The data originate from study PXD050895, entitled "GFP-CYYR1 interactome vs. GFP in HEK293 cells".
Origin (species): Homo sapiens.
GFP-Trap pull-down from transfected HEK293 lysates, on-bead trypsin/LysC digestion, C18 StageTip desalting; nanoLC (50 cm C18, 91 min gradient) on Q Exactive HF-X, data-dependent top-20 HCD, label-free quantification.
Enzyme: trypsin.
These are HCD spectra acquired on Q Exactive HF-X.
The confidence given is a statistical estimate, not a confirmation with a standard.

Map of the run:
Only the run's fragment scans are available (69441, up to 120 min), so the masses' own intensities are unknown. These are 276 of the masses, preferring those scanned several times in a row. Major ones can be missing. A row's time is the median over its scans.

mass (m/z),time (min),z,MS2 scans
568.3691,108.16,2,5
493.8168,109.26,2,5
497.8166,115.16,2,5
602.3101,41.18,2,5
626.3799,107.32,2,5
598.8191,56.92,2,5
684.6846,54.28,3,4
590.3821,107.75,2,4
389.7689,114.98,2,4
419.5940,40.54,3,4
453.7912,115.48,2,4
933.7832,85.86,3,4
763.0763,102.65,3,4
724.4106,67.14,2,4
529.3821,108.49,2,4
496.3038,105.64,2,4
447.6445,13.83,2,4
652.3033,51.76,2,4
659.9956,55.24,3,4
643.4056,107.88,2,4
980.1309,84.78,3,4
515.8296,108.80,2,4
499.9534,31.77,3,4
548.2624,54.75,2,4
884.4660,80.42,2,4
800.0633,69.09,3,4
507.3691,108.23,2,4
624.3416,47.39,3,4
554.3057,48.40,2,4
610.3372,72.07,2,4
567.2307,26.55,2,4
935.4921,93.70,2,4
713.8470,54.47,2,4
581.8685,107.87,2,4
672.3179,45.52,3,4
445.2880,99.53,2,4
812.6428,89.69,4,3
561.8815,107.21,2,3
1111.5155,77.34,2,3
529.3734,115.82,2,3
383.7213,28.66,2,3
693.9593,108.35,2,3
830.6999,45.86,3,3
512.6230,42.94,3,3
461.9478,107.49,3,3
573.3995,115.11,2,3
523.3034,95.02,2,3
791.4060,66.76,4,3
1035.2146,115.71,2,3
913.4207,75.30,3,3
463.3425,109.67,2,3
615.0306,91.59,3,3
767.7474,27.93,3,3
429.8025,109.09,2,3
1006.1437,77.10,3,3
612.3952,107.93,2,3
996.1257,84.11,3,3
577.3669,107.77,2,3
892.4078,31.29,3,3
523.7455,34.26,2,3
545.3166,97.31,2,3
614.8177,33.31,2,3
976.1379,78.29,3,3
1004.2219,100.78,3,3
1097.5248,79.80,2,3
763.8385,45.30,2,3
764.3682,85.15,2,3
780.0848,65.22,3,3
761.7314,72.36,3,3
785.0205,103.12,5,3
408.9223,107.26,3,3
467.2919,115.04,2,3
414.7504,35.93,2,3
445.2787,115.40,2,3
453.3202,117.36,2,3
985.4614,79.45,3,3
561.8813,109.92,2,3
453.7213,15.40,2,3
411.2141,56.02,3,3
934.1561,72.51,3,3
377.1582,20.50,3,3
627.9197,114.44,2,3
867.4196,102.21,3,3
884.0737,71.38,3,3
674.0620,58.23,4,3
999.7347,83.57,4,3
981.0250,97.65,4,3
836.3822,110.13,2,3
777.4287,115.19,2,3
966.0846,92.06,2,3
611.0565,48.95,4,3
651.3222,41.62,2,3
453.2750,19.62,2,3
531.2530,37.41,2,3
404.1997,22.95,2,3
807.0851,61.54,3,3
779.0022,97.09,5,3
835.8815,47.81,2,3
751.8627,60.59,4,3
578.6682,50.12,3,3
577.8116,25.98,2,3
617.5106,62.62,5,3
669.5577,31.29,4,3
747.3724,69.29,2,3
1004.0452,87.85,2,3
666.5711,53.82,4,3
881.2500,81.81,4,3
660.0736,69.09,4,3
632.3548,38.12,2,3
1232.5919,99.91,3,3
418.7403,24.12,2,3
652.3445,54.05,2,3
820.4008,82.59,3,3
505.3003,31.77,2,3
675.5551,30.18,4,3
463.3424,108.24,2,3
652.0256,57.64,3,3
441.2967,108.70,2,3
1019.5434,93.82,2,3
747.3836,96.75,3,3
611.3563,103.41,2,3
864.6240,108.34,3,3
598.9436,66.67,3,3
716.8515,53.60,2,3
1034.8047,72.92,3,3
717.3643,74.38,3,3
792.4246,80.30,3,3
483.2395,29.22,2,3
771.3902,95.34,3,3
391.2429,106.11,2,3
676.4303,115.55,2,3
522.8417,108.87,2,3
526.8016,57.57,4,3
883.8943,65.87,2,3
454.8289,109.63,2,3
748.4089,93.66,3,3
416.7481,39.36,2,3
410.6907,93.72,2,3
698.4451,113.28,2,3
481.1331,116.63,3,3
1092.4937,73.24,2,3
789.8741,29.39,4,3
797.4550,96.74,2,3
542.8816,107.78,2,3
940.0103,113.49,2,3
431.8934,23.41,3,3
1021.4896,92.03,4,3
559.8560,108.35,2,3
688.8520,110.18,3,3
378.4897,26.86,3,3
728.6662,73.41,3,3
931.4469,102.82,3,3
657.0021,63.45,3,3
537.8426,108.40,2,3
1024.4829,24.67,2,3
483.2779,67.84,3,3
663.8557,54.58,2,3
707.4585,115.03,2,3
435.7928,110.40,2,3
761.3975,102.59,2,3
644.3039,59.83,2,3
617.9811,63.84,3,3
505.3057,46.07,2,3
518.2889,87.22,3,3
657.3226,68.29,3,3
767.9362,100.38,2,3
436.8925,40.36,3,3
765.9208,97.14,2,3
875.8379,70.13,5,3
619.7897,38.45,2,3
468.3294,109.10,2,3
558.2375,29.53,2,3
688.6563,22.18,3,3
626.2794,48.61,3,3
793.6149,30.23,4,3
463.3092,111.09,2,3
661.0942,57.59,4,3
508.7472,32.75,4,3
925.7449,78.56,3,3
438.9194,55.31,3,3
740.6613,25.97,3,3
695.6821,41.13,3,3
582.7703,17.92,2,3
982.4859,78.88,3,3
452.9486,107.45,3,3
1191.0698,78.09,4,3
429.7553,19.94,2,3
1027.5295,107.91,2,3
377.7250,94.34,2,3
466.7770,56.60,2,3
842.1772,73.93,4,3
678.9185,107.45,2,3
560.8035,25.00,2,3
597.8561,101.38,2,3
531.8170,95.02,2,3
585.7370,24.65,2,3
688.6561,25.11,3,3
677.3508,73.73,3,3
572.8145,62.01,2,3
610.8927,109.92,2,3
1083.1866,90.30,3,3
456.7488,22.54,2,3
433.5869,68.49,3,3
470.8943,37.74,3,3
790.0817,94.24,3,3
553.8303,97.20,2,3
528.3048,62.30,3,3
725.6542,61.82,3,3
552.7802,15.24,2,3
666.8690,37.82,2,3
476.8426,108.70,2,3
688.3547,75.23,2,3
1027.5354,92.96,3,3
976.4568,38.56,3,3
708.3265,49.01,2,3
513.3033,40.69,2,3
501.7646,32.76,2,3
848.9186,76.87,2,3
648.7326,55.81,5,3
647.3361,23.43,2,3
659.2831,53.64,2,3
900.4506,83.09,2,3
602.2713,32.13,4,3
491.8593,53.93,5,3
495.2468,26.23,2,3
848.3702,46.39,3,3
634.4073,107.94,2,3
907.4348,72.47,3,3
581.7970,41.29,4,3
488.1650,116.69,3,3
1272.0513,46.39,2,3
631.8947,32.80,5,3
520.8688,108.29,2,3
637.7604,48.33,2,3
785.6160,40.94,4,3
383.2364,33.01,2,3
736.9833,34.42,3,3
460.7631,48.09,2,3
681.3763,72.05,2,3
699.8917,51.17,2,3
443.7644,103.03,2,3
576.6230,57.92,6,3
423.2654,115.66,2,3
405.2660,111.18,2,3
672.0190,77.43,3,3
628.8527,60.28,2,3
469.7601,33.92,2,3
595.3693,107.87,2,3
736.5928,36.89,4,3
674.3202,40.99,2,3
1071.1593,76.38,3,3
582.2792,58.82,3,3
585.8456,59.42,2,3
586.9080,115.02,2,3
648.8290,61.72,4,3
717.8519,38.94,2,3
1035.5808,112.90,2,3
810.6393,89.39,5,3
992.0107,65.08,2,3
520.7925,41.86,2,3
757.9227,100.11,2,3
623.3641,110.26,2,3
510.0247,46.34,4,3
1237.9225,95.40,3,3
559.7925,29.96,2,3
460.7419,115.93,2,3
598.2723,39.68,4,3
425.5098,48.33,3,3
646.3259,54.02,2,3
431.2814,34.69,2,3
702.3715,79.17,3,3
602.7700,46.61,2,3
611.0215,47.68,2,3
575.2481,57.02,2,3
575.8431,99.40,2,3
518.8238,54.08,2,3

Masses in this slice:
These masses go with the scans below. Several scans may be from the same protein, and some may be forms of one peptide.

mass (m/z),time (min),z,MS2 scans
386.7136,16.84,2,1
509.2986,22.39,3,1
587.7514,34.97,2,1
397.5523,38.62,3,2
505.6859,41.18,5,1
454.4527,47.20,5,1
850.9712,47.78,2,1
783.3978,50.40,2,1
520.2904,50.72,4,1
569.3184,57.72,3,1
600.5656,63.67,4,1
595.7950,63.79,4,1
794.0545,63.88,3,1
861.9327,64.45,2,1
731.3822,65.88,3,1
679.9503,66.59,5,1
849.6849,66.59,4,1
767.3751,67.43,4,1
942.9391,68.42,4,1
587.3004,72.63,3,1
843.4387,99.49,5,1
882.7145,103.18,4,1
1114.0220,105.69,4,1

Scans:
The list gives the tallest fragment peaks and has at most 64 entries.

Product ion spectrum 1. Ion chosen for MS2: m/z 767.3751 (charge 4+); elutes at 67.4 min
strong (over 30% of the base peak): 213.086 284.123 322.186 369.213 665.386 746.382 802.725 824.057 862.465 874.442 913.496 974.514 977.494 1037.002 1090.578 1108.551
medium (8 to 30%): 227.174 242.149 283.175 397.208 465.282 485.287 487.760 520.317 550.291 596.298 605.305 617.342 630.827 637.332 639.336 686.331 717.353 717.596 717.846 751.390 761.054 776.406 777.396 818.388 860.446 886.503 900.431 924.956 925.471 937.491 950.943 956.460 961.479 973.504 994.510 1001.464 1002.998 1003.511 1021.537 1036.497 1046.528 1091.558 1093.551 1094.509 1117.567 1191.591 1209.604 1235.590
Top hit: LSPDAIPGKWTSQDSLLGM(+15.99)EFSGRDASGK
Confidence: uncertain
Could also be: nothing close
Source protein: Fatty acid synthase (FASN, P49327), if the peptide is right
Peaks accounted for: 717.353: y27⁴⁺, 751.390: b8, 777.396: y8, 824.057: y23³⁺, 862.465: b9-NH3, 925.471: b18-NH3²⁺, 950.943: y18²⁺, 1001.464: y19²⁺, 1094.509: y20²⁺, 1235.590: y23²⁺
Likely also present: IITHPNFNGNTLDNDIM(+15.99)LIK [z=3] - 227.174: b2, 465.282: b4, 520.317: y4, 937.491: b8, 977.494: y8, 994.510: b9, 1090.578: y9, 1108.551: b10, 1209.604: b11

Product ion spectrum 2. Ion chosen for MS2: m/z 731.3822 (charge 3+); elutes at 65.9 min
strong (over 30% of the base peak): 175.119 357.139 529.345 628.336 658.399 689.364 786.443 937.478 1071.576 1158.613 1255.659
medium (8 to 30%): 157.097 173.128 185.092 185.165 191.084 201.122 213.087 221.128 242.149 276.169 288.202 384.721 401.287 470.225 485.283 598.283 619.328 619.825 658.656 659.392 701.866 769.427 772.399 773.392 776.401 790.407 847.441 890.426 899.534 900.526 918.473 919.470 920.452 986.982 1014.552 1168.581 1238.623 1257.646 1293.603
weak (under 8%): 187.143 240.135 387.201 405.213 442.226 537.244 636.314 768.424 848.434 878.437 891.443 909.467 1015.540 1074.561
Top hit: FKEQGVTFPSGDIQEQLIR
Confidence: secure
Could also be: nothing close
Source protein: Fatty acid synthase (FASN, P49327)
Peaks accounted for: 157.097: internal-GV, 173.128: internal-VT-CO, 175.119: y1, 185.092: internal-PS, 201.122: internal-VT, 242.149: internal-IQ, 276.169: b2, 288.202: y2, 357.139: internal-PSGD, 384.721: y6-H2O²⁺, 387.201: b3-H2O, 401.287: y3, 405.213: b3, 470.225: internal-PSGDI, 529.345: y4, 598.283: internal-PSGDIQ, 619.328: y11-H2O²⁺, 619.825: y11-NH3²⁺, 628.336: y11²⁺, 689.364: b6, 701.866: y12²⁺, 768.424: y6-H2O, 769.427: y6-NH3, 772.399: b7-H2O, 773.392: b7-NH3, 786.443: y6, 790.407: b7, 899.534: y7, 919.470: b8-H2O, 920.452: b8-NH3, 937.478: b8, 1014.552: y8, 1071.576: y9, 1158.613: y10, 1238.623: y11-NH3, 1255.659: y11, 1293.603: b12

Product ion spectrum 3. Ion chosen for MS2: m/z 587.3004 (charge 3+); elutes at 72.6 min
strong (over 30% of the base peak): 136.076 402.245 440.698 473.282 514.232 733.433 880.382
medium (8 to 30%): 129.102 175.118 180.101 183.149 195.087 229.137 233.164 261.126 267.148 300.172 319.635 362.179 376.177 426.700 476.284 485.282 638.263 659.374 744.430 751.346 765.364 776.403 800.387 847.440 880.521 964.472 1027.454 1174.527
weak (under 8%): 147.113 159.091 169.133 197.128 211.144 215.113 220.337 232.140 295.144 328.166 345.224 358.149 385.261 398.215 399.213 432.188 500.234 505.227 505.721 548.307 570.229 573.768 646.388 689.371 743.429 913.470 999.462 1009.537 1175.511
Top hit: DHRDNLEFFLAGIGR
Confidence: secure
Could also be: nothing close
Source protein: Fatty acid synthase (FASN, P49327)
Peaks accounted for: 175.118: y1, 215.113: y2-NH3, 232.140: y2, 267.148: internal-FF-CO, 295.144: internal-FF, 319.635: b5²⁺, 345.224: y3, 376.177: b6²⁺, 402.245: y4, 432.188: b7-NH3²⁺, 440.698: b7²⁺, 473.282: y5, 505.227: b8-H2O²⁺, 505.721: b8-NH3²⁺, 514.232: b8²⁺, 638.263: b5, 733.433: y7, 751.346: b6, 880.382: b7, 999.462: a8, 1009.537: y9, 1027.454: b8, 1174.527: b9

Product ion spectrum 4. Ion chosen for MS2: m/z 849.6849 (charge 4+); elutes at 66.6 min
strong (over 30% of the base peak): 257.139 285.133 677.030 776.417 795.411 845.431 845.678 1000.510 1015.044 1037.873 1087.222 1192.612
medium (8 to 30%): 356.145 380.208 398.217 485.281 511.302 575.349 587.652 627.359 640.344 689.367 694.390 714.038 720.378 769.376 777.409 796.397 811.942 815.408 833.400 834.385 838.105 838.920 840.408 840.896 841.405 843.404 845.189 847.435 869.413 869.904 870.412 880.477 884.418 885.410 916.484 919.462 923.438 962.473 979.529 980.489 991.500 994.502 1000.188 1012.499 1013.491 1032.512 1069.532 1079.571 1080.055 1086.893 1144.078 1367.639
Top hit: HFLLEEDKPEEPTAHAFVSTLTRGDLSSIR
Confidence: secure
Could also be: nothing close
Source protein: Fatty acid synthase (FASN, P49327)
Peaks accounted for: 257.139: a2, 285.133: b2, 356.145: internal-PEE, 380.208: b3-H2O, 398.217: b3, 511.302: b4, 575.349: y5, 640.344: b5, 677.030: y19³⁺, 694.390: y13-NH3²⁺, 769.376: b6, 776.417: y14²⁺, 795.411: y22³⁺, 811.942: y15²⁺, 838.105: y23³⁺, 845.189: precursor-H2O⁴⁺, 845.431: precursor-NH3⁴⁺, 845.678: precursor-NH3⁴⁺ isotope, 880.477: y16²⁺, 884.418: b7, 919.462: y25³⁺, 962.473: y26³⁺, 994.502: b8-H2O, 1000.188: y27³⁺, 1012.499: b8, 1015.044: y19²⁺, 1037.873: y28³⁺, 1079.571: y20²⁺, 1086.893: y29³⁺, 1087.222: y29³⁺ isotope, 1144.078: y21²⁺, 1192.612: y22²⁺, 1367.639: b11

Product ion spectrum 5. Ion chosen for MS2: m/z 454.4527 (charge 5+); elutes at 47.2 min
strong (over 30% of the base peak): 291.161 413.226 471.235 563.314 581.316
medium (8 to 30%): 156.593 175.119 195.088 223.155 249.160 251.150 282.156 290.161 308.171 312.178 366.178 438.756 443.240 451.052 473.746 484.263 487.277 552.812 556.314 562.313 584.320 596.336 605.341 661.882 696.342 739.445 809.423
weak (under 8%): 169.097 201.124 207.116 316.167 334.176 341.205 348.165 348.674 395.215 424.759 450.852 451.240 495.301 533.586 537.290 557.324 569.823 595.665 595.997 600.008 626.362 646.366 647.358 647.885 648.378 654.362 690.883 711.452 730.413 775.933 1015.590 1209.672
Top hit: HGLYLPTRVTAIHIDPATHR
Confidence: secure
Could also be: nothing close
Source protein: Fatty acid synthase (FASN, P49327)
Peaks accounted for: 156.593: y2²⁺, 169.097: internal-PA, 175.119: y1, 195.088: b2, 201.124: internal-VT, 207.116: y3²⁺, 223.155: internal-IH-CO, 251.150: internal-IH, 282.156: y5-H2O²⁺, 290.161: b3-H2O, 291.161: y5²⁺, 308.171: b3, 312.178: y2, 316.167: y8³⁺, 334.176: internal-GLY, 348.674: y6²⁺, 366.178: internal-HID, 395.215: y3-H2O, 413.226: y3, 443.240: a4, 450.852: precursor-H2O⁵⁺, 451.052: precursor-NH3⁵⁺, 471.235: b4, 473.746: y8²⁺, 484.263: y4, 487.277: b13³⁺, 562.313: y15³⁺, 563.314: b15³⁺, 569.823: b10²⁺, 581.316: y5, 584.320: b5, 595.665: b16³⁺, 595.997: b16³⁺ isotope, 596.336: b11-H2O²⁺, 600.008: y16³⁺, 605.341: b11²⁺, 626.362: internal-PTRVTA, 654.362: y17³⁺, 661.882: b12²⁺, 696.342: y6, 730.413: b13²⁺, 809.423: y7, 1209.672: b11

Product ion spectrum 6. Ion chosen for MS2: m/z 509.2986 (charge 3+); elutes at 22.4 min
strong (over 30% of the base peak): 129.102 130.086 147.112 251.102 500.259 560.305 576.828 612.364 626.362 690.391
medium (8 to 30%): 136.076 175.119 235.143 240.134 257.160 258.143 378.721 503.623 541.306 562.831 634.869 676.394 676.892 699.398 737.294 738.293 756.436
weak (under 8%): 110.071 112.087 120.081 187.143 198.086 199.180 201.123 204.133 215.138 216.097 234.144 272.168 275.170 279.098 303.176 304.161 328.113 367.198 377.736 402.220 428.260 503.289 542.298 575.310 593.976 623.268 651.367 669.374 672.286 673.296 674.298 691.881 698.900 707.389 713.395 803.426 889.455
Top hit: LLRASGRTPEAVQK
Confidence: probable
Could also be: nothing close
Source protein: Fatty acid synthase (FASN, P49327)
Peaks accounted for: 112.087: immonium R-NH3, 129.102: y1-H2O, 130.086: y1-NH3, 147.112: y1, 198.086: internal-ASG-H2O, 199.180: a2, 216.097: internal-ASG, 257.160: y2-H2O, 258.143: y2-NH3, 275.170: y2, 377.736: b7²⁺, 428.260: b8²⁺, 503.289: precursor-H2O³⁺, 503.623: precursor-NH3³⁺, 541.306: b10²⁺, 576.828: b11²⁺, 626.362: b12²⁺, 690.391: b13²⁺

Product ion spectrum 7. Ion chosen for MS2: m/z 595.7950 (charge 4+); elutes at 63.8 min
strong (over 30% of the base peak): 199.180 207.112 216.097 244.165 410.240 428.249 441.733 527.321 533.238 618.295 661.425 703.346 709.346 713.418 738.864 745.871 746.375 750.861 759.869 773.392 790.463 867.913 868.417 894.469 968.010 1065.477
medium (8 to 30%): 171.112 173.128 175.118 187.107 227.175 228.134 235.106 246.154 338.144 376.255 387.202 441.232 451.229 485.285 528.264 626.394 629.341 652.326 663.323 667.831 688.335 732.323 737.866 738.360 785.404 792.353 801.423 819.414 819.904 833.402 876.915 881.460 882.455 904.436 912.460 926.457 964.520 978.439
Top hit: EAHLPPGAMAAVGLSWEECKQR
Confidence: secure
Could also be: nothing close
Source protein: Fatty acid synthase (FASN, P49327)
Peaks accounted for: 175.118: y1, 228.134: internal-AVG, 338.144: b3, 387.202: b8²⁺, 451.229: b4, 533.238: y8²⁺, 618.295: y10²⁺, 663.323: y5, 667.831: y11²⁺, 703.346: y12²⁺, 738.864: y13²⁺, 773.392: b8, 792.353: y6, 868.417: y16²⁺, 904.436: b9, 978.439: y7, 1065.477: y8

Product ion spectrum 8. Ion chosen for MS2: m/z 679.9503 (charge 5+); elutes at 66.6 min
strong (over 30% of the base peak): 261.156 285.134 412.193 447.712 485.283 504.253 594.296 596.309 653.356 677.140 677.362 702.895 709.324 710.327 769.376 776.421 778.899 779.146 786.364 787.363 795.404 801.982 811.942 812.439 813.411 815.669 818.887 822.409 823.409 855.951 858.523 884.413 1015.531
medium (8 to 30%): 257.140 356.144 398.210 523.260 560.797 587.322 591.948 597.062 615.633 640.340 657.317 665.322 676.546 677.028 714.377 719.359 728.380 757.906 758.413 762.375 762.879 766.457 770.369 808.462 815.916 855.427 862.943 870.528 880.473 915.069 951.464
The same neutral mass as scan 4, in a different charge state and at about the same time. Recurring here: that scan's b5, b6, b7, y14²⁺, y15²⁺, y16²⁺, y19³⁺ and y22³⁺.
Top hit: HFLLEEDKPEEPTAHAFVSTLTRGDLSSIR
Confidence: probable
Could also be: nothing close
Source protein: Fatty acid synthase (FASN, P49327)
Peaks accounted for: 257.140: a2, 285.134: b2, 356.144: internal-PEE, 398.210: b3, 587.322: y16³⁺, 591.948: b15³⁺, 615.633: b16³⁺, 640.340: b5, 653.356: y12²⁺, 676.546: precursor-NH3⁵⁺, 677.028: y19³⁺, 677.362: y19³⁺ isotope, 702.895: y13²⁺, 769.376: b6, 776.421: y14²⁺, 795.404: y22³⁺, 811.942: y15²⁺, 812.439: y15²⁺ isotope, 818.887: b14²⁺, 880.473: y16²⁺, 884.413: b7

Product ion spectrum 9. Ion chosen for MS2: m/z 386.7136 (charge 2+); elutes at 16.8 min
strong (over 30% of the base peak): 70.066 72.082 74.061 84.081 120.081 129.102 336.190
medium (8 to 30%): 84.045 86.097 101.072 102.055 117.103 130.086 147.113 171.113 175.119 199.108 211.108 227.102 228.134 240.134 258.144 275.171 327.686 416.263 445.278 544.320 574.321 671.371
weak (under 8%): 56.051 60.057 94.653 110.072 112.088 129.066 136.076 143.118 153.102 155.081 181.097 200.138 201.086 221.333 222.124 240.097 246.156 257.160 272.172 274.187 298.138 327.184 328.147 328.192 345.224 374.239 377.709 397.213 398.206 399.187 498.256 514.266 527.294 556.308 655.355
Top hit: TPEAVQK
Confidence: secure
Could also be: nothing close
Source protein: Fatty acid synthase (FASN, P49327)
Peaks accounted for: 70.066: immonium P, 72.082: immonium V, 74.061: a1, 84.045: immonium E-H2O, 84.081: immonium K-NH3, 101.072: immonium Q, 102.055: immonium E, 129.102: y1-H2O, 130.086: y1-NH3, 147.113: y1, 171.113: a2, 181.097: b2-H2O, 199.108: b2, 200.138: internal-VQ-CO, 201.086: internal-EA, 227.102: internal-PE, 228.134: internal-VQ, 257.160: y2-H2O, 258.144: y2-NH3, 275.171: y2, 298.138: internal-PEA, 327.184: y6-H2O²⁺, 328.147: b3, 336.190: y6²⁺, 374.239: y3, 377.709: precursor-H2O²⁺, 399.187: b4, 445.278: y4, 498.256: b5, 556.308: y5-H2O, 574.321: y5, 671.371: y6

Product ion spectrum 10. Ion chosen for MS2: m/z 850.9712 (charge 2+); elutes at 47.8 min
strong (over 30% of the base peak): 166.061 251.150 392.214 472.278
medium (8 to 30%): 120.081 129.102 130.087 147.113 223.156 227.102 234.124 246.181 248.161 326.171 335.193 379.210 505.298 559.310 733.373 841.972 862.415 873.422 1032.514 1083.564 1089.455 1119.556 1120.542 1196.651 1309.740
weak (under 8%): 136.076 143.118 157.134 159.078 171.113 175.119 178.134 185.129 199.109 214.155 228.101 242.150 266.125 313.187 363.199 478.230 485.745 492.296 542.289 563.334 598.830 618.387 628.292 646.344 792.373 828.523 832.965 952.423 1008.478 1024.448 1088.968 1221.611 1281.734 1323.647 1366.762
Top hit: ALCATRQEPLLIGSTK
Confidence: secure
Could also be: nothing close
Source protein: Fatty acid synthase (FASN, P49327)
Peaks accounted for: 129.102: y1-H2O, 130.087: y1-NH3, 147.113: y1, 157.134: a2, 185.129: b2, 248.161: y2, 335.193: y3, 392.214: y4, 485.745: b9²⁺, 505.298: y5, 542.289: b10²⁺, 598.830: b11²⁺, 618.387: y6, 828.523: y8, 841.972: precursor-H2O²⁺, 873.422: b8, 1083.564: b10, 1196.651: b11, 1281.734: a12, 1309.740: b12, 1366.762: b13

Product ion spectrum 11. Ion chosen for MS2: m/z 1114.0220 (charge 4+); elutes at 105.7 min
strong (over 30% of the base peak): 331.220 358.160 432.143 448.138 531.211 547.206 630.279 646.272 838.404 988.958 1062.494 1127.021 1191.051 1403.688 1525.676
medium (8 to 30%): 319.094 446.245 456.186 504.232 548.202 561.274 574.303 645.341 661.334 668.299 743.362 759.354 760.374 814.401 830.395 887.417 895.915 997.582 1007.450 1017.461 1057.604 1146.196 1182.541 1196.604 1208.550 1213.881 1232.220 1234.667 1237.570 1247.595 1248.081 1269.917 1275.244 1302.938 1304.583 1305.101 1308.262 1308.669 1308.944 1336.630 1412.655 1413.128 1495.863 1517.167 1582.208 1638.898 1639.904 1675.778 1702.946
Top hit: (+42.01)-M(+15.99)EEVVIAGMSGKLPESENLQEFWDNLIGGVDMVTDDDRR
Confidence: secure
Could also be: nothing close
Source protein: Fatty acid synthase (FASN, P49327)
Peaks accounted for: 319.094: b2, 331.220: y2, 358.160: internal-EEV, 446.245: y3, 448.138: b3, 504.232: y8²⁺, 547.206: b4, 561.274: y4, 646.272: b5, 668.299: y12²⁺, 759.354: b6, 830.395: b7, 838.404: y15²⁺, 887.417: b8, 895.915: y16²⁺, 988.958: y17²⁺, 1007.450: y8, 1017.461: y26³⁺, 1062.494: y18²⁺, 1127.021: y19²⁺, 1182.541: y20-NH3²⁺, 1191.051: y20²⁺, 1208.550: y32³⁺, 1232.220: y33³⁺, 1247.595: y21²⁺, 1269.917: y34³⁺, 1302.938: y35³⁺, 1304.583: y22²⁺, 1403.688: b13, 1412.655: y24²⁺, 1517.167: y26-NH3²⁺, 1525.676: y26²⁺, 1582.208: y27²⁺, 1675.778: y15

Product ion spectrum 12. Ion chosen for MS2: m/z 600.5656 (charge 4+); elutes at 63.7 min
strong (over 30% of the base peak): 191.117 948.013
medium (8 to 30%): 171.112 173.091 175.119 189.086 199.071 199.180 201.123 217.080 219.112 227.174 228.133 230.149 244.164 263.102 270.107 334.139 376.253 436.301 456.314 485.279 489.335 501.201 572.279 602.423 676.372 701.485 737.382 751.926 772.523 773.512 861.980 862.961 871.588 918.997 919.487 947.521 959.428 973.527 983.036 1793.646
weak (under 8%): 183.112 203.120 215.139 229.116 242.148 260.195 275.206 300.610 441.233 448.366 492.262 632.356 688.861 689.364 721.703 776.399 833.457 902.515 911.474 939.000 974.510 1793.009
Top hit: AFDTAGNGYCRSEGVVAVLLTKK
Confidence: secure
Could also be: nothing close
Source protein: Fatty acid synthase (FASN, P49327)
Peaks accounted for: 171.112: internal-VA, 173.091: internal-TA, 189.086: internal-DT-CO, 191.117: a2, 199.071: internal-DT-H2O, 199.180: internal-LL-CO, 215.139: internal-LT, 217.080: internal-DT, 219.112: b2, 227.174: internal-LL, 230.149: internal-TK, 263.102: internal-FD, 275.206: y2, 334.139: b3, 376.253: y3, 436.301: y8²⁺, 456.314: internal-LLTK, 489.335: y4, 602.423: y5, 689.364: y20³⁺, 701.485: y6, 751.926: y14²⁺, 772.523: y7, 833.457: y15²⁺, 861.980: y16²⁺, 871.588: y8, 918.997: y17²⁺, 939.000: y18-NH3²⁺, 947.521: y18²⁺, 974.510: y19-NH3²⁺, 983.036: y19²⁺

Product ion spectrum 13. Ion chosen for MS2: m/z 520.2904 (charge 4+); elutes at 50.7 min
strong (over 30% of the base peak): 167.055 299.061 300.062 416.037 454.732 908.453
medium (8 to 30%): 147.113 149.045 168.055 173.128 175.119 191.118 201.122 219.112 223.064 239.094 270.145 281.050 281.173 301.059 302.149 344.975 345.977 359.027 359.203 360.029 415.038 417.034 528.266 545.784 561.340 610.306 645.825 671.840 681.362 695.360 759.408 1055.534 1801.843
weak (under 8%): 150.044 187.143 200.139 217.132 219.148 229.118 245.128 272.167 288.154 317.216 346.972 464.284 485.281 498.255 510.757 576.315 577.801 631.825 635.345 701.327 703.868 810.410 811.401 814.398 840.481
Top hit: FRDSILRSDEAVKPFGLK
Confidence: probable
Could also be: nothing close
Source protein: Fatty acid synthase (FASN, P49327)
Peaks accounted for: 147.113: y1, 281.173: y5²⁺, 317.216: y3, 464.284: y4, 545.784: b9²⁺, 561.340: y5, 610.306: b10²⁺, 645.825: b11²⁺, 695.360: b12²⁺, 759.408: b13²⁺

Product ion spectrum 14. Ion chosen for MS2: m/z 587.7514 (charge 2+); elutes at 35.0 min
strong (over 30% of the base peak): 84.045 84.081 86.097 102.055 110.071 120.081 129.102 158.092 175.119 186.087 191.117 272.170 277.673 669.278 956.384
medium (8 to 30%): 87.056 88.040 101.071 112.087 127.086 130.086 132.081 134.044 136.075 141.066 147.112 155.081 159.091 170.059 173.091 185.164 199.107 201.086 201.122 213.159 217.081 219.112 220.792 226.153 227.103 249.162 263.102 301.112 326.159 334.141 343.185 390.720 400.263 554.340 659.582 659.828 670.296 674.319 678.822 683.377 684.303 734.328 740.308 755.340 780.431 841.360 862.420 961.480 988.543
Top hit: AFDTAGNGYCR
Confidence: secure
Could also be: nothing close
Source protein: Fatty acid synthase (FASN, P49327)
Peaks accounted for: 87.056: immonium N, 88.040: immonium D, 112.087: immonium R-NH3, 120.081: immonium F, 136.075: immonium Y, 158.092: y1-NH3, 175.119: y1, 191.117: a2, 219.112: b2, 334.141: b3, 669.278: y6, 740.308: y7, 841.360: y8, 956.384: y9

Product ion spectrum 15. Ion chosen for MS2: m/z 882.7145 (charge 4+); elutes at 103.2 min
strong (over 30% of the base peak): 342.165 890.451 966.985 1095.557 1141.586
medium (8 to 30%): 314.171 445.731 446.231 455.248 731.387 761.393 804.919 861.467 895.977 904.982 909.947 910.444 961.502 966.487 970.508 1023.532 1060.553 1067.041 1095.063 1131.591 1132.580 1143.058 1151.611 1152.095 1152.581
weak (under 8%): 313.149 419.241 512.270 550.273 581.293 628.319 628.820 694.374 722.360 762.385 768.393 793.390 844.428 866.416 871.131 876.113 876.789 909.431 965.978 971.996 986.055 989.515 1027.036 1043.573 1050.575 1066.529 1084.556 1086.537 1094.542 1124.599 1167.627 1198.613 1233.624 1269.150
Top hit: LLEQGLRHSQDLAFLSMLNDIAAVPATAMPFR selected as M+2
Confidence: probable
Could also be: nothing close
Source protein: Fatty acid synthase (FASN, P49327)
Peaks accounted for: 419.241: y3, 445.731: y8²⁺, 446.231: y8²⁺ isotope, 550.273: y4, 722.360: y6, 731.387: b13²⁺, 761.393: b20³⁺, 793.390: y7, 804.919: b14²⁺, 861.467: b15²⁺, 890.451: y8, 895.977: b16-H2O²⁺, 904.982: b16²⁺, 961.502: b17-H2O²⁺, 970.508: b17²⁺, 989.515: y9, 1027.036: b18²⁺, 1060.553: y10, 1131.591: y11, 1132.580: b20-H2O²⁺, 1141.586: b20²⁺, 1233.624: b22²⁺, 1269.150: b23²⁺

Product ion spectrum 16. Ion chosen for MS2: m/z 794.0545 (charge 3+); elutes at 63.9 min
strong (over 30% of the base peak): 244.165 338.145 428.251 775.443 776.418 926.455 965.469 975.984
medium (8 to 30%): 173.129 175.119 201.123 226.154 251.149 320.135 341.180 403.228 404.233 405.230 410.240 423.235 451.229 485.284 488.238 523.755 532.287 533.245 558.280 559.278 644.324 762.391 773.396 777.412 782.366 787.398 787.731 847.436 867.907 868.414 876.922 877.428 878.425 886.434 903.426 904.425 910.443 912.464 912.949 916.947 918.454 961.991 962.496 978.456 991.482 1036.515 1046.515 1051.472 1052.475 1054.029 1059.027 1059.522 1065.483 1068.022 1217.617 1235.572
The same neutral mass as scan 7, at another charge and at about the same time. The peaks in common include that scan's b4, b8, b9, y1, y7, y8, y8²⁺ and y16²⁺.
Top hit: EAHLPPGAMAAVGLSWEECKQR
Confidence: secure
Could also be: nothing close
Source protein: Fatty acid synthase (FASN, P49327)
Peaks accounted for: 175.119: y1, 320.135: b3-H2O, 338.145: b3, 423.235: a4, 451.229: b4, 488.238: b10²⁺, 523.755: b11²⁺, 533.245: y8²⁺, 773.396: b8, 868.414: y16²⁺, 886.434: b9-H2O, 904.425: b9, 916.947: y17²⁺, 965.469: y18²⁺, 978.456: y7, 1046.515: b11, 1065.483: y8, 1235.572: y10

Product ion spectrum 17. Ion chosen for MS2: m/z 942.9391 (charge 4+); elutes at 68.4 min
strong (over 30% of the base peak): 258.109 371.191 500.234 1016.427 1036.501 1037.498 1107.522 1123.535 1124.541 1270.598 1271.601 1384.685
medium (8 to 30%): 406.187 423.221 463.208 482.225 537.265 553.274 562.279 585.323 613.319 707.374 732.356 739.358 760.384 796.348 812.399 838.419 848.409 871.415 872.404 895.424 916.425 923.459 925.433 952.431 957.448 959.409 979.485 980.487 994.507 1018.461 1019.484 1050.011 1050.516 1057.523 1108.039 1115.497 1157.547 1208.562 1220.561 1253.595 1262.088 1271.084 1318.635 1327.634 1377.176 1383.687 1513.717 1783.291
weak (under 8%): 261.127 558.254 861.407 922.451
Top hit: GTHTGVWVGVSGSETSEALSRDPETLVGYSM(+15.99)VGCQR
Confidence: probable
Could also be: nothing close
Source protein: Fatty acid synthase (FASN, P49327)
Peaks accounted for: 406.187: y3, 463.208: y4, 553.274: b6, 558.254: y10²⁺, 562.279: y5, 739.358: b7, 796.348: y7, 838.419: b8, 952.431: y9-CH4SO, 957.448: y17²⁺, 959.409: y8, 994.507: b10, 1016.427: y9, 1050.011: b21²⁺, 1050.516: b21²⁺ isotope, 1107.522: b22²⁺, 1115.497: y10, 1157.547: y21²⁺, 1220.561: b24²⁺, 1262.088: b25-H2O²⁺, 1271.084: b25²⁺, 1318.635: b26-H2O²⁺, 1327.634: b26²⁺, 1377.176: b27²⁺
Likely also present: LEQELFSGGNTGINFEK [z=2] - 371.191: b3, 423.221: y3, 500.234: b4, 537.265: y4, 613.319: b5, 707.374: y6, 760.384: b6, 979.485: y9, 1036.501: y10, 1123.535: y11, 1383.687: y13

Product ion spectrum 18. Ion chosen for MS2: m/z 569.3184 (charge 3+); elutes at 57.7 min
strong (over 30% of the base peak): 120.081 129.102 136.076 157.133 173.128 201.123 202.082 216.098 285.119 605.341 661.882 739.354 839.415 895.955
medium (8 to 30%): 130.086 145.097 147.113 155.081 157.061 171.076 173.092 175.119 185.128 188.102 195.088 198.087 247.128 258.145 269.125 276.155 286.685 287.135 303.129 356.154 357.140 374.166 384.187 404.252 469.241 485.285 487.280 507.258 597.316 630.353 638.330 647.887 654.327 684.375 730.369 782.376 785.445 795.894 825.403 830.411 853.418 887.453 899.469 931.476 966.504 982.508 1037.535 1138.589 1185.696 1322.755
Top hit: unidentified

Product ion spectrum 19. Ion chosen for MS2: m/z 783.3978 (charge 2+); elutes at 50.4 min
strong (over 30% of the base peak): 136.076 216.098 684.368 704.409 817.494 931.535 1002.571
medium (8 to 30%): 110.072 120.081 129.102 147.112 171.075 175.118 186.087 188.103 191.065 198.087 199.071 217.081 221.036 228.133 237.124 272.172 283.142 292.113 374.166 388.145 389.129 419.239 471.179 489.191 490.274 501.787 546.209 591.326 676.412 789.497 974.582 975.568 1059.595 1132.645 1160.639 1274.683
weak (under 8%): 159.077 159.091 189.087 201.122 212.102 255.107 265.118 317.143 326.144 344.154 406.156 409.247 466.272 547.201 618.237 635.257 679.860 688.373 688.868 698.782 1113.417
Top hit: RVYATILNAGTNTDG
Confidence: secure
Could also be: nothing close
Source protein: Fatty acid synthase (FASN, P49327)
Peaks accounted for: 136.076: immonium Y, 159.077: internal-GT, 186.087: internal-NA, 188.103: internal-TN-CO, 189.087: internal-TD-CO, 191.065: y2, 198.087: internal-TN-H2O, 199.071: internal-TD-H2O, 216.098: internal-TN, 217.081: internal-TD, 228.133: internal-LN, 292.113: y3, 317.143: internal-TNT, 344.154: internal-NAGT, 374.166: internal-GTNT, 388.145: y4-H2O, 389.129: y4-NH3, 406.156: y4, 409.247: b7²⁺, 419.239: b3, 466.272: b8²⁺, 489.191: y5-H2O, 490.274: b4, 501.787: b9²⁺, 546.209: y6-H2O, 547.201: y6-NH3, 591.326: b5, 618.237: y7-NH3, 635.257: y7, 676.412: a6, 679.860: b13-NH3²⁺, 688.373: b13²⁺, 704.409: b6, 789.497: a7, 817.494: b7, 931.535: b8, 974.582: a9, 1002.571: b9, 1059.595: b10, 1132.645: a11, 1160.639: b11, 1274.683: b12

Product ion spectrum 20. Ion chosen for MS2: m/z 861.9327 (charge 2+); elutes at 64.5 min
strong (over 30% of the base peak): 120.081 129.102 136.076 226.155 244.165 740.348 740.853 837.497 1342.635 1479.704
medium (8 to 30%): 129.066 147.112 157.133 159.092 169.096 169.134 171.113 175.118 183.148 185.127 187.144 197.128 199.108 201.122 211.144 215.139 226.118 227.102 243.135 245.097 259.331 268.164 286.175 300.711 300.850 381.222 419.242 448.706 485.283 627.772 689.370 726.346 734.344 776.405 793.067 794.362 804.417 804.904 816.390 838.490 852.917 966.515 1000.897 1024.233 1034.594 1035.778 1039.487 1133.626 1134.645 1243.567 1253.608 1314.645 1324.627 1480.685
Top hit: DLSRFDASFFGVHPK
Confidence: secure
Could also be: nothing close
Source protein: Fatty acid synthase (FASN, P49327)
Peaks accounted for: 120.081: immonium F, 129.102: y1-H2O, 147.112: y1, 201.122: a2, 226.155: y2-H2O, 244.165: y2, 381.222: y3, 734.344: b6, 740.348: b13²⁺, 740.853: b13²⁺ isotope, 804.417: y14²⁺, 852.917: precursor-H2O²⁺, 1039.487: b9, 1243.567: b11, 1314.645: a12, 1324.627: b12-H2O, 1342.635: b12, 1479.704: b13

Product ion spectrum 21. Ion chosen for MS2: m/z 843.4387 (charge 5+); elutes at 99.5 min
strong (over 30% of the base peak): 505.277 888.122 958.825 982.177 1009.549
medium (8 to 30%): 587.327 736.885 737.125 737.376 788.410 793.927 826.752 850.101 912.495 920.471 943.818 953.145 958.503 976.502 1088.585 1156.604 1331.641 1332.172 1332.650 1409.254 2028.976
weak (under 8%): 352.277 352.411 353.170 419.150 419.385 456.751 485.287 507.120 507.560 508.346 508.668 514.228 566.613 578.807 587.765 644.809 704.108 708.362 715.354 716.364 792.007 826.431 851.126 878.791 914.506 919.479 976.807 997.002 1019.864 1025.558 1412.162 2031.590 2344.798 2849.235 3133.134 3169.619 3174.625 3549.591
Top hit: DHRDNLEFFLAGIGRLHLSGIDANPNALFPPVEFPAPR
Confidence: probable
Could also be: nothing close
Source protein: Fatty acid synthase (FASN, P49327)
Peaks accounted for: 456.751: y8²⁺, 505.277: y9²⁺, 514.228: b8²⁺, 578.807: y10²⁺, 587.327: y5, 587.765: b9²⁺, 716.364: y6, 826.431: b22³⁺, 850.101: b23³⁺, 888.122: b24³⁺, 912.495: y8, 919.479: b16-NH3²⁺, 920.471: b25³⁺, 958.503: b26³⁺, 982.177: b27³⁺, 1009.549: y9, 1019.864: b28³⁺, 1156.604: y10

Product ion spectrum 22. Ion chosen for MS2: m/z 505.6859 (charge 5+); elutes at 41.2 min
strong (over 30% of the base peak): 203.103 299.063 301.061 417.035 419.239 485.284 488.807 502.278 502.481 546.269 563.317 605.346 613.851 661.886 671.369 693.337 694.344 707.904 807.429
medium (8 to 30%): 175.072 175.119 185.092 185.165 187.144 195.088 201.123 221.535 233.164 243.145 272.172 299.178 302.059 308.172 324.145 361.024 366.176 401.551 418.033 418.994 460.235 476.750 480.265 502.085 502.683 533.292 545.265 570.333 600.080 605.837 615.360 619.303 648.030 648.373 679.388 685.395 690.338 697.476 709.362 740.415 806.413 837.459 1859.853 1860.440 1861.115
Against scan 5, this peptide measures about 256.17 Da heavier. The peaks in common include that scan's b2, b3, b11²⁺, b12²⁺ and b15³⁺. Moved by the same mass, divided by the ion's charge: that scan's y4 to 740.415 (y6 here), y5²⁺ to 419.239 (y7²⁺ here), y6²⁺ to 476.750 (y8²⁺ here), y8³⁺ to 401.551 (y10³⁺ here), y16³⁺ to 685.395 (y18³⁺ here).
Top hit: HGLYLPTRVTAIHIDPATHRQK
Confidence: probable
Could also be: nothing close
Source protein: Fatty acid synthase (FASN, P49327)
Peaks accounted for: 195.088: b2, 308.172: b3, 366.176: internal-HID, 401.551: y10³⁺, 419.239: y7²⁺, 476.750: y8²⁺, 502.085: precursor-H2O⁵⁺, 502.278: precursor-NH3⁵⁺, 502.481: precursor-NH3⁵⁺ isotope, 502.683: precursor-NH3⁵⁺ 2nd isotope, 533.292: y9²⁺, 563.317: b15³⁺, 605.346: b11²⁺, 661.886: b12²⁺, 685.395: y18³⁺, 740.415: y6, 837.459: y7

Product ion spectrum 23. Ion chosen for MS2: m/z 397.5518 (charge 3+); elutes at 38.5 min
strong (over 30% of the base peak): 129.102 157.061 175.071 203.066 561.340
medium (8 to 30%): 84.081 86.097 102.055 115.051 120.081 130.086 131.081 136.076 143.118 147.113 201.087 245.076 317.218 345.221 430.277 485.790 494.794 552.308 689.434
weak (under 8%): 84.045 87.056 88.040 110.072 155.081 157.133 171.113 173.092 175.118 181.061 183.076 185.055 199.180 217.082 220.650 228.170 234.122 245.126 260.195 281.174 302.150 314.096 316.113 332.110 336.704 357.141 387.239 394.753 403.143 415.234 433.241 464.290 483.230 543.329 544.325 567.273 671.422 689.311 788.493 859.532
Relative to scan 13, the neutral mass is about 887.50 Da lighter. Recurring here: that scan's y1, y3, y4, y5 and y5²⁺.
Top hit: SDEAVKPFGLK
Confidence: secure
Could also be: nothing close
Source protein: Fatty acid synthase (FASN, P49327)
Peaks accounted for: 84.045: immonium E-H2O, 84.081: immonium K-NH3, 86.097: immonium L/I, 88.040: immonium D, 102.055: immonium E, 120.081: immonium F, 129.102: y1-H2O, 130.086: y1-NH3, 143.118: internal-AV-CO, 147.113: y1, 171.113: internal-AV, 173.092: internal-EA-CO, 175.071: a2, 183.076: internal-EA-H2O, 185.055: b2-H2O, 201.087: internal-EA, 203.066: b2, 217.082: internal-DE-CO, 228.170: internal-VK, 245.076: internal-DE, 245.126: internal-PF, 260.195: y2, 281.174: y5²⁺, 302.150: internal-PFG, 314.096: b3-H2O, 316.113: internal-DEA, 317.218: y3, 332.110: b3, 336.704: y6-NH3²⁺, 345.221: y6²⁺, 394.753: y7²⁺, 403.143: b4, 415.234: internal-PFGL, 430.277: y8²⁺, 464.290: y4, 485.790: y9-H2O²⁺, 494.794: y9²⁺, 552.308: y10²⁺, 561.340: y5, 689.434: y6, 788.493: y7, 859.532: y8

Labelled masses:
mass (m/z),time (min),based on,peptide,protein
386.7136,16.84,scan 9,TPEAVQK,FASN
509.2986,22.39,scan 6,LLRASGRTPEAVQK,FASN
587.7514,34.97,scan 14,AFDTAGNGYCR,FASN
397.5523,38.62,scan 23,SDEAVKPFGLK,FASN
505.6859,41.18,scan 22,HGLYLPTRVTAIHIDPATHRQK,FASN
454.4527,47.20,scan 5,HGLYLPTRVTAIHIDPATHR,FASN
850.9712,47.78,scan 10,ALCATRQEPLLIGSTK,FASN
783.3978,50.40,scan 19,RVYATILNAGTNTDG,FASN
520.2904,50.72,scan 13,FRDSILRSDEAVKPFGLK,FASN
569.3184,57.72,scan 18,unknown,-
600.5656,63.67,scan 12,AFDTAGNGYCRSEGVVAVLLTKK,FASN
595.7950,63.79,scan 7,EAHLPPGAMAAVGLSWEECKQR,FASN
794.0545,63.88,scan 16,EAHLPPGAMAAVGLSWEECKQR,FASN
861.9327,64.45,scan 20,DLSRFDASFFGVHPK,FASN
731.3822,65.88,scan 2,FKEQGVTFPSGDIQEQLIR,FASN
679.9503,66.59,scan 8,HFLLEEDKPEEPTAHAFVSTLTRGDLSSIR,FASN
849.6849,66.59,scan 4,HFLLEEDKPEEPTAHAFVSTLTRGDLSSIR,FASN
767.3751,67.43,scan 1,LSPDAIPGKWTSQDSLLGM(+15.99)EFSGRDASGK (uncertain),"FASN, if the peptide is right"
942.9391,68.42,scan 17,GTHTGVWVGVSGSETSEALSRDPETLVGYSM(+15.99)VGCQR,FASN
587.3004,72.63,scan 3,DHRDNLEFFLAGIGR,FASN
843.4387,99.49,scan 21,DHRDNLEFFLAGIGRLHLSGIDANPNALFPPVEFPAPR,FASN
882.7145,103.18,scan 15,LLEQGLRHSQDLAFLSMLNDIAAVPATAMPFR selected as M+2,FASN
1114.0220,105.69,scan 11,(+42.01)-M(+15.99)EEVVIAGMSGKLPESENLQEFWDNLIGGVDMVTDDDRR,FASN

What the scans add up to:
- Scans 2, 3, 4, 5, 6, 7, 8, 9, 10, 11, 12, 13, 14, 15, 16, 17, 19, 20, 21, 22 and 23: 19 peptides of Fatty acid synthase (FASN, P49327). These scans cover residues 1-39, 56-70, 102-137, 214-236, 241-274, 311-326, 423-468, 516-533, 612-633, 788-825, 1044-1065 and 1516-1545 of its 2511 residues. Scan 1 may belong here too.